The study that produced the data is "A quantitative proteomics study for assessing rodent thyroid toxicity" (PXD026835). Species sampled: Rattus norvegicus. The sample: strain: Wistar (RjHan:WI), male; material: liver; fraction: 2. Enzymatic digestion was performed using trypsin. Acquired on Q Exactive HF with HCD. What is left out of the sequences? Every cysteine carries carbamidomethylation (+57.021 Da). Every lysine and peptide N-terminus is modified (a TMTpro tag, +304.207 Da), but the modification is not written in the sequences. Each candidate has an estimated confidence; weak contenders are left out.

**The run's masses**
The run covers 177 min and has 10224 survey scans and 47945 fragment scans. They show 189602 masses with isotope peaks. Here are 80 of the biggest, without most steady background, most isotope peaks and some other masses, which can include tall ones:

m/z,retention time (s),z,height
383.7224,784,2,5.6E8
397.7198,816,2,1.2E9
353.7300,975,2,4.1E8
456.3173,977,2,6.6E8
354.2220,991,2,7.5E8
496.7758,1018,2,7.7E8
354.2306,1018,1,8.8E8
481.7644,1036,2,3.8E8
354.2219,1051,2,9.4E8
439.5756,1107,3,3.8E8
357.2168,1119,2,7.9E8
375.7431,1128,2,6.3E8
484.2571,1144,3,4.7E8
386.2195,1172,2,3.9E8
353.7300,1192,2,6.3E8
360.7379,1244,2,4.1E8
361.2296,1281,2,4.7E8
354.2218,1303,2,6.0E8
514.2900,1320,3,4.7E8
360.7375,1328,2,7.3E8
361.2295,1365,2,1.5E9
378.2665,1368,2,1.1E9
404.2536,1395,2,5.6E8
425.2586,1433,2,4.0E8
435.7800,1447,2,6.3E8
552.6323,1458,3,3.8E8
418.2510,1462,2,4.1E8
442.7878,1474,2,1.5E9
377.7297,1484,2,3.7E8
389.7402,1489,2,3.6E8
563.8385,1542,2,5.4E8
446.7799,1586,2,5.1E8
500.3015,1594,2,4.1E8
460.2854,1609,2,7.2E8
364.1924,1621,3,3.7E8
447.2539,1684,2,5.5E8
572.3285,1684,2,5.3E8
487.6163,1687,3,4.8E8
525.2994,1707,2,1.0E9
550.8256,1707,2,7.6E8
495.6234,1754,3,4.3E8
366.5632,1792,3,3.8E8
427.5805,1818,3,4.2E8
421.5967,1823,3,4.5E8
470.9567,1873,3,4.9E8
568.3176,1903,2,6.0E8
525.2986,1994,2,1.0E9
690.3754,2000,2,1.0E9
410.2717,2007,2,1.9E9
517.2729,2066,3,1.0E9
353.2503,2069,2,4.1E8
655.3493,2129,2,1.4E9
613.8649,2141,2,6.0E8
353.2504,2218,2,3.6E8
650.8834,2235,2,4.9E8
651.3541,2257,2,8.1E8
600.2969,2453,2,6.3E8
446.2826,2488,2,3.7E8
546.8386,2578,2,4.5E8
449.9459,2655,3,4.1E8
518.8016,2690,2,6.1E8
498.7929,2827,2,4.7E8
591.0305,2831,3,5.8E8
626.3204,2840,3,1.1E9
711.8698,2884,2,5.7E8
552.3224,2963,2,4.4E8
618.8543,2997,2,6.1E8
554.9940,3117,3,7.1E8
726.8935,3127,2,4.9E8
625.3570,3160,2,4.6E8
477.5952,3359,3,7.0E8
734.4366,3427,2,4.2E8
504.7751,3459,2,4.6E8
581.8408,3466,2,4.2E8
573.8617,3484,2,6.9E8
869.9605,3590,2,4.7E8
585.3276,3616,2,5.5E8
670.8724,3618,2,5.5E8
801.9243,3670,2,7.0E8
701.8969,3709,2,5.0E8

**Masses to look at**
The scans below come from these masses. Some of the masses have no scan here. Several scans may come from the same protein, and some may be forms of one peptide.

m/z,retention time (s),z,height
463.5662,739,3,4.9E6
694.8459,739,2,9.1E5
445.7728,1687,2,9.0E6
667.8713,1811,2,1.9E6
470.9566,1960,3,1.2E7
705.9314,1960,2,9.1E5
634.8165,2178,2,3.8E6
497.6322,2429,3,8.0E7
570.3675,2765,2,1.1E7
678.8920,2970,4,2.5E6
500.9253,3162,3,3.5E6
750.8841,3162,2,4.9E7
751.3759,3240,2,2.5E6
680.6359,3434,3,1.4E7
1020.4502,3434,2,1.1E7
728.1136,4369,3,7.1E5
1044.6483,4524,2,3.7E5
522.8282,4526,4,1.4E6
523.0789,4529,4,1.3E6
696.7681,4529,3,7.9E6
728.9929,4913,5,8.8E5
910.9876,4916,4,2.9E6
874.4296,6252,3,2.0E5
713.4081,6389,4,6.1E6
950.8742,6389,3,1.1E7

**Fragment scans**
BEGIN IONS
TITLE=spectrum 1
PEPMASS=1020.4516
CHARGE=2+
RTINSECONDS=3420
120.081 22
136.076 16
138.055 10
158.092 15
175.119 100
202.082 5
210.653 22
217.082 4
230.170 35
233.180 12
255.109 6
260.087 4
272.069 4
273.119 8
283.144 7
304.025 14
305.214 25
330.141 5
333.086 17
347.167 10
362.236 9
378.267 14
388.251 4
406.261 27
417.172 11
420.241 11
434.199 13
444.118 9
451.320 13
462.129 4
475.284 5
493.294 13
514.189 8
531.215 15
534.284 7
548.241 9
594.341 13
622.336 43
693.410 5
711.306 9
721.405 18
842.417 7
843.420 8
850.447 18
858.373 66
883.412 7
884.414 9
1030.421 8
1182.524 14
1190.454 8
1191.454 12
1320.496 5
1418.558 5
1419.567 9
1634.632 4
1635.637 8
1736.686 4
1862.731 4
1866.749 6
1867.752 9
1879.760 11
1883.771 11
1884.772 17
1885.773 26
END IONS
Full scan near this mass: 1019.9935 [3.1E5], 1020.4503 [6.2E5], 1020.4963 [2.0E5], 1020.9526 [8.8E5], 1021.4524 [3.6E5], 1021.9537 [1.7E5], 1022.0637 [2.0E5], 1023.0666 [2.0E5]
Ions assigned: 175.119 [y1 +R], 347.167 [y3 +GD], 434.199 [y4 +S], 548.241 [y5 +N], 711.306 [y6 +Y], 858.373 [y7 +F], 1030.421 [y9 +GD], 1190.454 [y10 +C], 1418.558 [y12 +VE], 1634.632 [y14 +SE], 406.261 [b1 +T], 493.294 [b2 +S], 622.336 [b3 +E], 721.405 [b4 +V], 850.447 [b5 +E], 1182.524 [b8 +CGD], 158.092 [y1-NH3], 273.119 [y2-NH3], 330.141 [y3-NH3], 417.172 [y4-NH3], 531.215 [y5-NH3], 475.284 [b2-H2O], 378.267 [a1], 594.341 [a3], 693.410 [a4], 202.082 [int. NS], 217.082 [int. SE], 260.087 [int. SGD], 333.086 [int. CGD], 462.129 [int. ECGD], 120.081 [Imm-F], 136.076 [Imm-Y], 305.214 [cleaved tag], 1635.637 [y14 iso1]
Interpretation: TSEVECGDFYNSGDR (99%)

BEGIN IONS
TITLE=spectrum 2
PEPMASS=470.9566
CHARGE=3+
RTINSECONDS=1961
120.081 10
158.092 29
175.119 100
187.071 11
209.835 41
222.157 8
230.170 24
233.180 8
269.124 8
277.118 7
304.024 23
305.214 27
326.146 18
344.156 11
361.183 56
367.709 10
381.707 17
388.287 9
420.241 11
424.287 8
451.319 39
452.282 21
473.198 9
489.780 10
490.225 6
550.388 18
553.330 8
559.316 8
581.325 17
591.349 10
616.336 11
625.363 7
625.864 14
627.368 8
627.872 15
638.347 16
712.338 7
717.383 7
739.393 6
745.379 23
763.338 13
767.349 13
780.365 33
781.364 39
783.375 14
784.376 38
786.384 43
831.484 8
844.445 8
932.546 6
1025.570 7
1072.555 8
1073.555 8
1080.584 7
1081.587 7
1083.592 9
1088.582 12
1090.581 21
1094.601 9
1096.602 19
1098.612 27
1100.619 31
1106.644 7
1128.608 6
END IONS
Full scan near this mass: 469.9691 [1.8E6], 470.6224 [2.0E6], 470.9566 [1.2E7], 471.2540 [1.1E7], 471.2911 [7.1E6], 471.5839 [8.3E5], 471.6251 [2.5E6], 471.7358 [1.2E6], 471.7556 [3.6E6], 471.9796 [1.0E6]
Ions assigned: 451.319 [y1 +K], 550.388 [y2 +V], 420.241 [b1 +D], 381.707 [b4++ +RGE], 559.316 [b2-NH3], 616.336 [b3-NH3], 745.379 [b4-NH3], 844.445 [b5-NH3], 305.214 [cleaved tag]
Interpretation: DRGEVVK (90%)

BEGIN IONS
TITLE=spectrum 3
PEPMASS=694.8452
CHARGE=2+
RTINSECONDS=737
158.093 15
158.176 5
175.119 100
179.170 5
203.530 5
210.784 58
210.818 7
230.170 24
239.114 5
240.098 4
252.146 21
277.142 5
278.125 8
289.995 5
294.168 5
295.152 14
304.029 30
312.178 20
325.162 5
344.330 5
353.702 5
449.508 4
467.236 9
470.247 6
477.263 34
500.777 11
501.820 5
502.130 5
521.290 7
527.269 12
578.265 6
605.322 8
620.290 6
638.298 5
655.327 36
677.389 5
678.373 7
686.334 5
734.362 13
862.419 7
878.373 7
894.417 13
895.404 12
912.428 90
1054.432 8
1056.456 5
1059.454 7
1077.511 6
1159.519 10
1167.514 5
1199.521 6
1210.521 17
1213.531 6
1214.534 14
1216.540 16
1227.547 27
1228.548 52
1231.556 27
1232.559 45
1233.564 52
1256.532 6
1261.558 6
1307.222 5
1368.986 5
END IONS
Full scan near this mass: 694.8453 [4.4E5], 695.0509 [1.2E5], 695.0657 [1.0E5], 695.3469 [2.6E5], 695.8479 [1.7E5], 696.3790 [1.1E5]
Ions assigned: 175.119 [y1 +R], 312.178 [y2 +H], 470.247 [y4 +GT], 527.269 [y5 +G], 655.327 [y6 +Q], 912.428 [y8 +QE], 477.263 [b2 +GD], 605.322 [b3 +Q], 734.362 [b4 +E], 862.419 [b5 +Q], 1077.511 [b8 +GGT], 158.093 [y1-NH3], 294.168 [y2-H2O], 295.152 [y2-NH3], 638.298 [y6-NH3], 894.417 [y8-H2O], 895.404 [y8-NH3], 686.334 [precursor-NH3++], 239.114 [int. TH]
Interpretation: GDQEQGGTHR (99%)

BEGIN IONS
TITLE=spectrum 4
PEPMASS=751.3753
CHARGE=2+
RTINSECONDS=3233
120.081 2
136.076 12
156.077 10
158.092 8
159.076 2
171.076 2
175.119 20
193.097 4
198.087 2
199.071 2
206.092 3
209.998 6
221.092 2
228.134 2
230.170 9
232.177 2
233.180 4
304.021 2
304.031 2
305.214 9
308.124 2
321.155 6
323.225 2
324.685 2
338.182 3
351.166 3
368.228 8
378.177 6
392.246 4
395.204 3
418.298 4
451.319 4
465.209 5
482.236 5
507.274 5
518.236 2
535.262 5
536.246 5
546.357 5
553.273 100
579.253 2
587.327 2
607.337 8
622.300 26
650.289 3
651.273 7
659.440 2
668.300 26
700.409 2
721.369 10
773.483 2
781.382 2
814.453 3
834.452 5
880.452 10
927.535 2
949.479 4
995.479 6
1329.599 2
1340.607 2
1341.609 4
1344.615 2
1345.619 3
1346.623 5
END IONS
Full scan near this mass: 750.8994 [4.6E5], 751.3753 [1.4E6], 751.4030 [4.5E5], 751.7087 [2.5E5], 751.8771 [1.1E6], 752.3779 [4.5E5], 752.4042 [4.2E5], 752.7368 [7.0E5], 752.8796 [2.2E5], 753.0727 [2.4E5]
Ions assigned: 175.119 [y1 +R], 338.182 [y2 +Y], 395.204 [y3 +G], 482.236 [y4 +S], 553.273 [y5 +A], 668.300 [y6 +N(deam)], 781.382 [y7 +I], 880.452 [y8 +V], 995.479 [y9 +D], 392.246 [b1 +S], 507.274 [b2 +D], 622.300 [b3 +D], 721.369 [b4 +V], 834.452 [b5 +I], 949.479 [b6 +N(deam)], 158.092 [y1-NH3], 321.155 [y2-NH3], 378.177 [y3-NH3], 465.209 [y4-NH3], 535.262 [y5-H2O], 536.246 [y5-NH3], 650.289 [y6-H2O], 651.273 [y6-NH3], 159.076 [int. AS], 193.097 [int. GY-CO], 221.092 [int. GY], 308.124 [int. SGY], 136.076 [Imm-Y], 305.214 [cleaved tag]
Interpretation: SDDVIN(deam)ASGYR (99%)

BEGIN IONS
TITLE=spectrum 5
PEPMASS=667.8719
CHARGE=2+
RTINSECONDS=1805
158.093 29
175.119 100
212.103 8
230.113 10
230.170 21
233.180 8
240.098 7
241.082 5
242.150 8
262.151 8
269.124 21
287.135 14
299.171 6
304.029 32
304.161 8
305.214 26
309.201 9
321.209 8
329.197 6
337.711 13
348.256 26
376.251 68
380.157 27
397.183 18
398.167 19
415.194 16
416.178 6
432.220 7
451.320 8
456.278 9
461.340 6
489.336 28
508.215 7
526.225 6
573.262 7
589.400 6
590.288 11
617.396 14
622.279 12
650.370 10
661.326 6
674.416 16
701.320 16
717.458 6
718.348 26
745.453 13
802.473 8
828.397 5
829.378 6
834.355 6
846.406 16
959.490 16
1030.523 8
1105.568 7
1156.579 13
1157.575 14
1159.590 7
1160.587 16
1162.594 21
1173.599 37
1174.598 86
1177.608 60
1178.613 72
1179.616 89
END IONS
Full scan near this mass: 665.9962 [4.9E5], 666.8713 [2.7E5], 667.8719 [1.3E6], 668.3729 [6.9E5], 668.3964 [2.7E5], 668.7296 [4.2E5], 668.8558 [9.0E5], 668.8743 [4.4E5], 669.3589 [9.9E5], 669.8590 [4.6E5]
Ions assigned: 175.119 [y1 +R], 304.161 [y2 +E], 432.220 [y3 +Q], 590.288 [y5 +GT], 661.326 [y6 +A], 718.348 [y7 +G], 846.406 [y8 +Q], 959.490 [y9 +I], 376.251 [b1 +A], 489.336 [b2 +I], 617.396 [b3 +Q], 674.416 [b4 +G], 745.453 [b5 +A], 802.473 [b6 +G], 158.093 [y1-NH3], 287.135 [y2-NH3], 415.194 [y3-NH3], 573.262 [y5-NH3], 701.320 [y7-NH3], 828.397 [y8-H2O], 829.378 [y8-NH3], 348.256 [a1], 461.340 [a2], 589.400 [a3], 717.458 [a5], 212.103 [int. AGT-H2O], 230.113 [int. AGT], 299.171 [int. IQG], 416.178 [int. GTQE], 305.214 [cleaved tag]
Interpretation: AIQGAGTQER (99%)

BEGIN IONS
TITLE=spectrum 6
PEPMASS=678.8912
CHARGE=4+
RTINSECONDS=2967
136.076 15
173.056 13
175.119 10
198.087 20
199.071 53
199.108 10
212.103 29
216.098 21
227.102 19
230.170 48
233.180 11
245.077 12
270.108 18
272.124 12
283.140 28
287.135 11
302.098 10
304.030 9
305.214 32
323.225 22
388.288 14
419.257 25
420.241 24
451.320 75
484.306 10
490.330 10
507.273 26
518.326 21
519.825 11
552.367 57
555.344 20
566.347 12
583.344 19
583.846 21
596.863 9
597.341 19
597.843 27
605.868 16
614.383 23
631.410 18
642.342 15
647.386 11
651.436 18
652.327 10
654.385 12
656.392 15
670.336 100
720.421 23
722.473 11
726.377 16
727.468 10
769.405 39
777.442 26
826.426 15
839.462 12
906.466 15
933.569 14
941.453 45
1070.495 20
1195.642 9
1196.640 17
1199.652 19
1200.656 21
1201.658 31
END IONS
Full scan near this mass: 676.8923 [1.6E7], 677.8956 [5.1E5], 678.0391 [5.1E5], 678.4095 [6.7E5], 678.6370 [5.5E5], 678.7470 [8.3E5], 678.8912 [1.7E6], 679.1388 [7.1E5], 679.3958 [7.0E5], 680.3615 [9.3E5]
Ions assigned: 451.320 [y1 +K], 552.367 [y2 +T], 651.436 [y3 +V], 722.473 [y4 +A], 933.569 [y6 +PN], 484.306 [b3++ +KTE], 519.825 [b4++ +A], 555.344 [b5++ +A], 605.868 [b6++ +T], 656.392 [b7++ +T], 720.421 [b9++ +AG], 777.442 [b10++ +N], 596.863 [b6-H2O++], 647.386 [b7-H2O++], 272.124 [int. EAA], 283.140 [int. PNA], 305.214 [cleaved tag]
Interpretation: KTEAATTAGNPEPNAVTK (99%)

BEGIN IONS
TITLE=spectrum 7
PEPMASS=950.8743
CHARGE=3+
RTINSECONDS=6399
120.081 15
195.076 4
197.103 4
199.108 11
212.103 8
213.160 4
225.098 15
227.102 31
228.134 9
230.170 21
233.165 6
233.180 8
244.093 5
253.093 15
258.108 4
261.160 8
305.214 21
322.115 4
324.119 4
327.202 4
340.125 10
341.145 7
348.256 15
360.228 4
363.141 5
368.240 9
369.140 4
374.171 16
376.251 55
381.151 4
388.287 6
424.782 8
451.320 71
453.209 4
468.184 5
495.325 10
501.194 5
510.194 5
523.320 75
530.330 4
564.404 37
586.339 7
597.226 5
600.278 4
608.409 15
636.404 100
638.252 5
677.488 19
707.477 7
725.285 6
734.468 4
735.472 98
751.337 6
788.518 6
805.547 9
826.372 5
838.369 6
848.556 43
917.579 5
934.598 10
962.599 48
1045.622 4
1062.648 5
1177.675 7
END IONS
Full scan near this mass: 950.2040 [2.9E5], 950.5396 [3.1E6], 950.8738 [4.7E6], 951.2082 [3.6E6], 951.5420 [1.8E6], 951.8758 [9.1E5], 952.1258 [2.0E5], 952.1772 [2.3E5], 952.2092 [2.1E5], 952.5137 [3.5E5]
Ions assigned: 451.320 [y1 +K], 564.404 [y2 +I], 677.488 [y3 +L], 805.547 [y4 +Q], 934.598 [y5 +E], 1062.648 [y6 +Q], 1177.675 [y7 +D], 376.251 [b1 +A], 523.320 [b2 +F], 636.404 [b3 +I], 735.472 [b4 +V], 848.556 [b5 +L], 962.599 [b6 +N], 788.518 [y4-NH3], 1045.622 [y6-NH3], 348.256 [a1], 495.325 [a2], 608.409 [a3], 707.477 [a4], 197.103 [int. SH-CO], 199.108 [int. PE-CO], 212.103 [int. NP], 213.160 [int. IV], 225.098 [int. SH], 227.102 [int. PE], 228.134 [int. LN], 233.165 [int. FI-CO], 244.093 [int. DQ], 253.093 [int. HD], 258.108 [int. QE], 261.160 [int. FI], 322.115 [int. SHD-H2O], 327.202 [int. VLN], 340.125 [int. SHD], 341.145 [int. NPE], 360.228 [int. FIV], 374.171 [int. PEF], 381.151 [int. HDQ], 453.209 [int. LSHD], 468.184 [int. SHDQ], 501.194 [int. DQEQ], 510.194 [int. HDQE], 120.081 [Imm-F], 305.214 [cleaved tag]
Interpretation: AFIVLNPEFLSHDQEQLIK via the M+1 peak (99%)

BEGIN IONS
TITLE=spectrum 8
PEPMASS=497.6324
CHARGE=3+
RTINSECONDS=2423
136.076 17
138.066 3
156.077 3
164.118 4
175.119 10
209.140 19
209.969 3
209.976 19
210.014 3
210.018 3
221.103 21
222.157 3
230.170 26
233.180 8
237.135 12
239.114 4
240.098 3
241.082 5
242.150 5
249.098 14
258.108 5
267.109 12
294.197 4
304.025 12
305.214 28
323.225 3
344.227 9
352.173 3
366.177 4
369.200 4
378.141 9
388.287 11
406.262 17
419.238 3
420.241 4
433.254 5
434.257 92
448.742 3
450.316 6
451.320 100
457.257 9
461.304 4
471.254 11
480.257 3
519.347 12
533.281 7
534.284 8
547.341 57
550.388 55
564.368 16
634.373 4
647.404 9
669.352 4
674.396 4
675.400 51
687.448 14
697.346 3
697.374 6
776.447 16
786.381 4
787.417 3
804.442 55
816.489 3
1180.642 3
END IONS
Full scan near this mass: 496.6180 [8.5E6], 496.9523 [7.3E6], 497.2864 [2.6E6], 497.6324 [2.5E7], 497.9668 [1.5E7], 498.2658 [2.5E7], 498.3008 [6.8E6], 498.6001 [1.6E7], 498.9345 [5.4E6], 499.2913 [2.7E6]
Ions assigned: 451.320 [y1 +K], 550.388 [y2 +V], 687.448 [y3 +H], 344.227 [y3++], 816.489 [y4 +E], 434.257 [b1 +E], 547.341 [b2 +I], 675.400 [b3 +Q], 804.442 [b4 +E], 471.254 [b5++ +H], 787.417 [b4-NH3], 406.262 [a1], 519.347 [a2], 647.404 [a3], 776.447 [a4], 209.140 [int. HV-CO], 237.135 [int. HV], 239.114 [int. EH-CO], 240.098 [int. QE-H2O], 242.150 [int. IQ], 249.098 [int. EH-H2O], 258.108 [int. QE], 267.109 [int. EH], 366.177 [int. EHV], 305.214 [cleaved tag]
Interpretation: EIQEHVK (50%); or ELQEHVK (50%)
The I/L forms fit the peaks equally well.

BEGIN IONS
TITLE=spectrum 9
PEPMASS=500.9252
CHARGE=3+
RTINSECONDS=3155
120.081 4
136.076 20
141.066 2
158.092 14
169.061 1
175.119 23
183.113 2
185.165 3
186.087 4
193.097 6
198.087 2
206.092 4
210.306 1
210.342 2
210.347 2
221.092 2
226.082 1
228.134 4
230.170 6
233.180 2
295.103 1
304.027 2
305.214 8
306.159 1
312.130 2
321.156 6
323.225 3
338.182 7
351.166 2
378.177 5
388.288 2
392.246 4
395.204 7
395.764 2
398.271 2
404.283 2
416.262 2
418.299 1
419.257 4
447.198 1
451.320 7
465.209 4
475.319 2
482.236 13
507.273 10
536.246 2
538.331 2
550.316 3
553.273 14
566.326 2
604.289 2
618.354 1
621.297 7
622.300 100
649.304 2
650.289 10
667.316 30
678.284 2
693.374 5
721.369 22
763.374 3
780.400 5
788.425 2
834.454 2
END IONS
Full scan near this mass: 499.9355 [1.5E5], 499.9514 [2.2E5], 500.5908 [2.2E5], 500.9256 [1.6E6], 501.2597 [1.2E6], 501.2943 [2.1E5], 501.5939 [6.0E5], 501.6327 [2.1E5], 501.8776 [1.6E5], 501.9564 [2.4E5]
Against scan 4, this peptide measures about 0.98 Da lighter. Recurring here: that scan's b3, b4, b5, y1, y2, y3, y4 and y5. Shifted by that mass: that scan's y6 to 667.316, y7 to 780.400.
Ions assigned: 175.119 [y1 +R], 338.182 [y2 +Y], 395.204 [y3 +G], 482.236 [y4 +S], 553.273 [y5 +A], 667.316 [y6 +N], 780.400 [y7 +I], 392.246 [b1 +S], 507.273 [b2 +D], 622.300 [b3 +D], 721.369 [b4 +V], 834.454 [b5 +I], 158.092 [y1-NH3], 321.156 [y2-NH3], 378.177 [y3-NH3], 465.209 [y4-NH3], 536.246 [y5-NH3], 649.304 [y6-H2O], 650.289 [y6-NH3], 763.374 [y7-NH3], 604.289 [b3-H2O], 693.374 [a4], 186.087 [int. NA], 193.097 [int. GY-CO], 221.092 [int. GY], 228.134 [int. IN], 136.076 [Imm-Y], 305.214 [cleaved tag]
Interpretation: SDDVINASGYR (99%)

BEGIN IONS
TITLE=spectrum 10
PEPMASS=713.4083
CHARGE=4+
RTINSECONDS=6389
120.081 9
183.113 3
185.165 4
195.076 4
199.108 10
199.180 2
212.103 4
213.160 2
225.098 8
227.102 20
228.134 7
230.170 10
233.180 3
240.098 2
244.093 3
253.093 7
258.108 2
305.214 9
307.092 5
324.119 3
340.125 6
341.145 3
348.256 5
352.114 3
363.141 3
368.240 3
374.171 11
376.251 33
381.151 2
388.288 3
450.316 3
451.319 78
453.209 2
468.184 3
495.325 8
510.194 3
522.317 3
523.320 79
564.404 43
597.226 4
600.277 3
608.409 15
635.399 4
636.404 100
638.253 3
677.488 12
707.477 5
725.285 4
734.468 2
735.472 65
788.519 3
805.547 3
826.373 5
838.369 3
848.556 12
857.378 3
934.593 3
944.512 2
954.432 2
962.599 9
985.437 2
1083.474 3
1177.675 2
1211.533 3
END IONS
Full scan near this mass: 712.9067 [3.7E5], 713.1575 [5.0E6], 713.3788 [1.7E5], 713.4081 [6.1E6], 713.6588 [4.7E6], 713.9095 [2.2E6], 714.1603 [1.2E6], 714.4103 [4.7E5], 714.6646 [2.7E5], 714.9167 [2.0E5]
Ions assigned: 451.319 [y1 +K], 564.404 [y2 +I], 677.488 [y3 +L], 805.547 [y4 +Q], 934.593 [y5 +E], 1177.675 [y7 +DQ], 944.512 [y13++], 376.251 [b1 +A], 523.320 [b2 +F], 636.404 [b3 +I], 735.472 [b4 +V], 848.556 [b5 +L], 962.599 [b6 +N], 788.519 [y4-NH3], 348.256 [a1], 495.325 [a2], 608.409 [a3], 707.477 [a4], 185.165 [int. IV-CO], 199.108 [int. PE-CO], 212.103 [int. NP], 213.160 [int. IV], 225.098 [int. SH], 227.102 [int. PE], 228.134 [int. LN], 240.098 [int. QE-H2O], 244.093 [int. DQ], 253.093 [int. HD], 258.108 [int. QE], 340.125 [int. SHD], 341.145 [int. NPE], 374.171 [int. PEF], 381.151 [int. HDQ], 453.209 [int. LSHD], 468.184 [int. SHDQ], 510.194 [int. HDQE], 120.081 [Imm-F], 305.214 [cleaved tag]
Interpretation: AFIVLNPEFLSHDQEQLIK via the M+1 peak (99%)

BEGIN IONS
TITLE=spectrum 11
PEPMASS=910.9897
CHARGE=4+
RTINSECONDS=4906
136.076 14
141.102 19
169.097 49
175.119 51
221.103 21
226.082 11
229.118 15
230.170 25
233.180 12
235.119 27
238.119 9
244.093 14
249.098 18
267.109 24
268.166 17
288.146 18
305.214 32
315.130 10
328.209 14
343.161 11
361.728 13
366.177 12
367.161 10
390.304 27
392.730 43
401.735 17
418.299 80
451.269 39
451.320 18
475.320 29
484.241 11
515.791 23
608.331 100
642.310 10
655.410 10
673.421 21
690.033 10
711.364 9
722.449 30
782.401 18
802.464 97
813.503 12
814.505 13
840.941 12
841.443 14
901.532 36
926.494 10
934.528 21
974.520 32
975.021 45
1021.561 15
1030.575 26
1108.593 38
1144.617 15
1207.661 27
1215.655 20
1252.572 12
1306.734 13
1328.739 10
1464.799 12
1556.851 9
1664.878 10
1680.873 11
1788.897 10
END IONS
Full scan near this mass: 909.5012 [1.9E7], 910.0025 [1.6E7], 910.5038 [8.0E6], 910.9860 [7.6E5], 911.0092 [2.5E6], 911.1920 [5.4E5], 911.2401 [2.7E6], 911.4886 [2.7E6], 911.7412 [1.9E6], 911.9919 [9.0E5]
Ions assigned: 175.119 [y1 +R], 722.449 [y3 +KD], 361.728 [y3++], 934.528 [y5 +PD], 1021.561 [y6 +S], 1108.593 [y7 +S], 1207.661 [y8 +V], 1306.734 [y9 +V], 1464.799 [y11 +SA], 1680.873 [y13 +SE], 840.941 [y13++], 974.520 [y16++ +PAV], 418.299 [b1 +I], 475.320 [b2 +G], 673.421 [b4 +PT], 802.464 [b5 +E], 901.532 [b6 +V], 1030.575 [b7 +E], 1144.617 [b8 +N], 1215.655 [b9 +A], 1328.739 [b10 +L], 1556.851 [b12 +VE], 655.410 [b4-H2O], 390.304 [a1], 141.102 [int. PA-CO], 169.097 [int. PA], 226.082 [int. EN-H2O], 229.118 [int. EV], 235.119 [int. HP], 244.093 [int. EN], 249.098 [int. EH-H2O], 267.109 [int. EH], 268.166 [int. PAV], 315.130 [int. ENA], 343.161 [int. VEN], 366.177 [int. VEH], 484.241 [int. PAVSE], 305.214 [cleaved tag], 841.443 [y13++ iso1], 975.021 [y16++ iso1]
Interpretation: IGPTEVENALVEHPAVSESAVVSSPDKDR (99%)

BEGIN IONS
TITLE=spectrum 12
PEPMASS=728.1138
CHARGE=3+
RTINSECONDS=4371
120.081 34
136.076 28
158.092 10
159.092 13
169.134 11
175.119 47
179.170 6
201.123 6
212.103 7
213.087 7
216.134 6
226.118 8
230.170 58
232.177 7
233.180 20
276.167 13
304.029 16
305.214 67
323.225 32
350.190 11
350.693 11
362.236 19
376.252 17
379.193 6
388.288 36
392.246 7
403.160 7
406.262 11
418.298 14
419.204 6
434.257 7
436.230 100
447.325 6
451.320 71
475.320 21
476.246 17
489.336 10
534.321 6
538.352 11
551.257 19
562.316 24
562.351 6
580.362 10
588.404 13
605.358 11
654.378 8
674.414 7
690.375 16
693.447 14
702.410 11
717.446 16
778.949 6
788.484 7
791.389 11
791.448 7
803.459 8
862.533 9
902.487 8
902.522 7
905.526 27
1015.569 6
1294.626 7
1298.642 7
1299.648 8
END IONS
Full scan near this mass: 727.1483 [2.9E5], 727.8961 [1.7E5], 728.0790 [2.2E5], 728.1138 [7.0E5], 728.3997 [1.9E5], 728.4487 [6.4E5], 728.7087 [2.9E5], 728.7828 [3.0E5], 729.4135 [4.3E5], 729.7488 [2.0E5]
Ions assigned: 451.320 [y1 +K], 580.362 [y2 +E], 693.447 [y3 +L], 905.526 [y5 +PD], 362.236 [b1 +G], 475.320 [b2 +L], 588.404 [b3 +L], 717.446 [b4 +E], 788.484 [b5 +A], 562.351 [y2-H2O], 791.448 [y4-NH3], 447.325 [a2], 702.410 [int. GKPD], 305.214 [cleaved tag]
Interpretation: GLLEAGKPDLEK (99%)

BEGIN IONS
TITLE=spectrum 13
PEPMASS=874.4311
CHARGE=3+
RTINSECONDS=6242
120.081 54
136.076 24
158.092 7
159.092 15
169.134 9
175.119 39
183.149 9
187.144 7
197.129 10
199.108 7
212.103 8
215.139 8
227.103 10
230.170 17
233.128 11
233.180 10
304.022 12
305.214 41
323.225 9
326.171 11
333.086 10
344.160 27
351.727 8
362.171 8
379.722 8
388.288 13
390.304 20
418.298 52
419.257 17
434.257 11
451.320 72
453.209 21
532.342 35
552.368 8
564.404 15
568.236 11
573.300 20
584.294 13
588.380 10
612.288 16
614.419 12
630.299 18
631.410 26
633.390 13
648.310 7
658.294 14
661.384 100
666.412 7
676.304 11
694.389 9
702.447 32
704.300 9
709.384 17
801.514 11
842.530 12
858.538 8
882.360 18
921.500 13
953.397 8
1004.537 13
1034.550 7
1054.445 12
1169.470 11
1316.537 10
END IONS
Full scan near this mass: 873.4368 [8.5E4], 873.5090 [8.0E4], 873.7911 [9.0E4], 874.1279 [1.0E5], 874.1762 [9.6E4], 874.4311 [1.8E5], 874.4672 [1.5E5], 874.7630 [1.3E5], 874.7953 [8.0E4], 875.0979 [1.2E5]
Ions assigned: 175.119 [y1 +R], 453.209 [y3 +YD], 568.236 [y4 +D], 882.360 [y7 +GQE], 953.397 [y8 +A], 1054.445 [y9 +T], 1169.470 [y10 +D], 1316.537 [y11 +F], 418.298 [b1 +I], 532.342 [b3 +GG], 661.384 [b4 +E], 921.500 [b6 +PY], 158.092 [y1-NH3], 1004.537 [b7-H2O], 390.304 [a1], 633.390 [a4], 187.144 [int. TL-CO], 197.129 [int. TL-H2O], 199.108 [int. EP-CO], 215.139 [int. TL], 227.103 [int. EP], 344.160 [int. PYT-H2O], 362.171 [int. PYT], 120.081 [Imm-F], 136.076 [Imm-Y], 305.214 [cleaved tag]
Interpretation: IGGEPYTLGLFDTAGQEDYDR (99%)

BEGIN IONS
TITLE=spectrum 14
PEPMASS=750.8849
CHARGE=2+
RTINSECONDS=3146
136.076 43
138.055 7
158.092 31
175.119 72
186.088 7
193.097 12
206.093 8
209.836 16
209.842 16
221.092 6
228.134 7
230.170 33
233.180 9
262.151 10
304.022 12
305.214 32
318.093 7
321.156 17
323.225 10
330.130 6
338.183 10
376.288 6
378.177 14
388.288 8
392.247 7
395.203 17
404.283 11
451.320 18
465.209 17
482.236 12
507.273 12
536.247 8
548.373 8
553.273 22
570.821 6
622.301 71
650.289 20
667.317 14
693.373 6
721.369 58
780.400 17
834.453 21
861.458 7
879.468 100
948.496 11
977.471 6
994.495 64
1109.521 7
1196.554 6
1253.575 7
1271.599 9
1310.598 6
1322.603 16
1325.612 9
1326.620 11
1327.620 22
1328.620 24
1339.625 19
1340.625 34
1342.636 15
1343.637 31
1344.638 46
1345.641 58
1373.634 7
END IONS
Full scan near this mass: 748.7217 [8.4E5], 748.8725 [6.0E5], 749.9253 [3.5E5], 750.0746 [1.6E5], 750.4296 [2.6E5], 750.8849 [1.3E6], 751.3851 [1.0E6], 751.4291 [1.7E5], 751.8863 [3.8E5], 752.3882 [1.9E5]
The same neutral mass as scan 9, at another charge and at about the same time. The peaks in common include scan 9's b5, y1, y2, y3, y4, y5, y6 and y7.
Ions assigned: 175.119 [y1 +R], 338.183 [y2 +Y], 395.203 [y3 +G], 482.236 [y4 +S], 553.273 [y5 +A], 667.317 [y6 +N], 780.400 [y7 +I], 879.468 [y8 +V], 994.495 [y9 +D], 1109.521 [y10 +D], 392.247 [b1 +S], 507.273 [b2 +D], 622.301 [b3 +D], 721.369 [b4 +V], 834.453 [b5 +I], 948.496 [b6 +N], 158.092 [y1-NH3], 321.156 [y2-NH3], 378.177 [y3-NH3], 465.209 [y4-NH3], 536.247 [y5-NH3], 650.289 [y6-NH3], 861.458 [y8-H2O], 977.471 [y9-NH3], 693.373 [a4], 186.088 [int. NA], 193.097 [int. GY-CO], 221.092 [int. GY], 228.134 [int. IN], 330.130 [int. DDV], 136.076 [Imm-Y], 305.214 [cleaved tag]
Interpretation: SDDVINASGYR (99%)

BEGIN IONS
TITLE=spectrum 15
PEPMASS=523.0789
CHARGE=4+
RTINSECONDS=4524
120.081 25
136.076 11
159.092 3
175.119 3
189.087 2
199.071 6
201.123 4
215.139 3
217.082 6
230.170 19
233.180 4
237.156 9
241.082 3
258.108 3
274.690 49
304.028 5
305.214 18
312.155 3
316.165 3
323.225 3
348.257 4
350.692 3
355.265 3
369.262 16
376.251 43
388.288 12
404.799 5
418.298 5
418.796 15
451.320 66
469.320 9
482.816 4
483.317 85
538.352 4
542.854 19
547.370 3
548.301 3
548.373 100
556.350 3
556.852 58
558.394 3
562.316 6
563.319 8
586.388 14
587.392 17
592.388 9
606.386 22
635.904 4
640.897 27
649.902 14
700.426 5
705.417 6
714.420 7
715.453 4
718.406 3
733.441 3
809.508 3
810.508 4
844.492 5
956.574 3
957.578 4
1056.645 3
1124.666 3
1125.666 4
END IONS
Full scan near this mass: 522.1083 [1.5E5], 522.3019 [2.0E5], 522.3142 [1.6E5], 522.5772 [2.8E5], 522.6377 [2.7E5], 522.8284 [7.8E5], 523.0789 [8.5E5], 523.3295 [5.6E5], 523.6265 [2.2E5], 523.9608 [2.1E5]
Ions assigned: 451.320 [y1 +K], 548.373 [y2 +P], 274.690 [y2++], 369.262 [b1++ +K], 418.796 [b2++ +V], 483.317 [b3++ +E], 556.852 [b4++ +F], 606.386 [b5++ +V], 649.902 [b6++ +S], 714.420 [b7++ +E], 640.897 [b6-H2O++], 705.417 [b7-H2O++], 189.087 [int. SE-CO], 199.071 [int. SE-H2O], 217.082 [int. SE], 120.081 [Imm-F], 305.214 [cleaved tag]
Interpretation: KVEFVSELPK via the M+1 peak (99%)

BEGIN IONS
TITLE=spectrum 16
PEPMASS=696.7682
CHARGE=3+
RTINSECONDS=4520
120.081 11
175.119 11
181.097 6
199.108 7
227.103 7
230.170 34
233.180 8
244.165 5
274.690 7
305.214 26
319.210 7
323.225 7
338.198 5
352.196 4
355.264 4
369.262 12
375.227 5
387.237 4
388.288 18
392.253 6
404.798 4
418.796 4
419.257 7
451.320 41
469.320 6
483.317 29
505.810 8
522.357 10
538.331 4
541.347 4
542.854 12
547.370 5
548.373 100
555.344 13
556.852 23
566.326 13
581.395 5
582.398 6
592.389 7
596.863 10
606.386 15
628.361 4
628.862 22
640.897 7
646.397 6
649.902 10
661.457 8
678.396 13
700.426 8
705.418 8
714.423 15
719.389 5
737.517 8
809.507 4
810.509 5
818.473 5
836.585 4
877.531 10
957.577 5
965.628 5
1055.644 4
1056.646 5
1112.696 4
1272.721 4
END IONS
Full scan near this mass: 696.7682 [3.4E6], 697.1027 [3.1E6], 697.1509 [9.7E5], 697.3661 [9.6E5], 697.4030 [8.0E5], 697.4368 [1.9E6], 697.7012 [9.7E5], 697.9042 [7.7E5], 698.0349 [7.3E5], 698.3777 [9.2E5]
Ions assigned: 451.320 [y1 +K], 548.373 [y2 +P], 274.690 [y2++], 661.457 [y3 +L], 877.531 [y5 +SE], 375.227 [y7+++ +FV], 737.517 [b1 +K], 369.262 [b1++], 836.585 [b2 +V], 418.796 [b2++], 965.628 [b3 +E], 483.317 [b3++], 1112.696 [b4 +F], 556.852 [b4++], 606.386 [b5++ +V], 649.902 [b6++ +S], 714.423 [b7++ +E], 387.237 [y4-NH3++], 640.897 [b6-H2O++], 705.418 [b7-H2O++], 120.081 [Imm-F], 305.214 [cleaved tag]
Interpretation: KVEFVSELPK (99%)

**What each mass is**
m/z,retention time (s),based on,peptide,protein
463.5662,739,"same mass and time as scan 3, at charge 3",GDQEQGGTHR,Cd1d
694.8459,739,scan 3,GDQEQGGTHR,Cd1d
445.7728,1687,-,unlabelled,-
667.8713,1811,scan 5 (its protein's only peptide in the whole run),AIQGAGTQER,Anxa7 (rests on one peptide)
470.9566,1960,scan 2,DRGEVVK,Acsm1
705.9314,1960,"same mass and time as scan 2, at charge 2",DRGEVVK,Acsm1
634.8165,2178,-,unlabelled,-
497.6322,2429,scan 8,EIQEHVK (I or L uncertain),Acsm1 (or a close relative)
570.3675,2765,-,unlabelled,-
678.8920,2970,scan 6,KTEAATTAGNPEPNAVTK,Map4
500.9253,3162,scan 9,SDDVINASGYR,Acsm1
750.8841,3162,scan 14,SDDVINASGYR,Acsm1
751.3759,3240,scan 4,SDDVIN(deam)ASGYR,Acsm1
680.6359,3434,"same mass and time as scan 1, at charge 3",TSEVECGDFYNSGDR,Acsm1
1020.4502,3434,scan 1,TSEVECGDFYNSGDR,Acsm1
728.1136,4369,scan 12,GLLEAGKPDLEK,Cd1d
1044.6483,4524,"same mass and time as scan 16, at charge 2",KVEFVSELPK,Acsm1
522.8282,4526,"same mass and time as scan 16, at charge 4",KVEFVSELPK,Acsm1
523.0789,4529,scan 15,KVEFVSELPK via the M+1 peak,Acsm1
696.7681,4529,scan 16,KVEFVSELPK,Acsm1
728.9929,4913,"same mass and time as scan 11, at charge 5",IGPTEVENALVEHPAVSESAVVSSPDKDR,Acsm1
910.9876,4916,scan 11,IGPTEVENALVEHPAVSESAVVSSPDKDR,Acsm1
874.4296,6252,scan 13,IGGEPYTLGLFDTAGQEDYDR,Cdc42
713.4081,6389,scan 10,AFIVLNPEFLSHDQEQLIK via the M+1 peak,Acsm1
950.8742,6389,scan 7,AFIVLNPEFLSHDQEQLIK via the M+1 peak,Acsm1

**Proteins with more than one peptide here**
- Scans 1, 2, 4, 7, 8, 9, 10, 11, 14, 15 and 16: 7 peptides of medium-chain acyl-CoA ligase (Acsm1, B5DFA3). These scans cover residues 439-453, 468-538 and 549-558 of its 577 residues. 1 of the peptides could also come from a close relative.
- Scans 3 and 12: 2 peptides of Antigen-presenting glycoprotein CD1d (Cd1d, Q63493). These scans cover residues 191-202 and 242-251 of its 336 residues.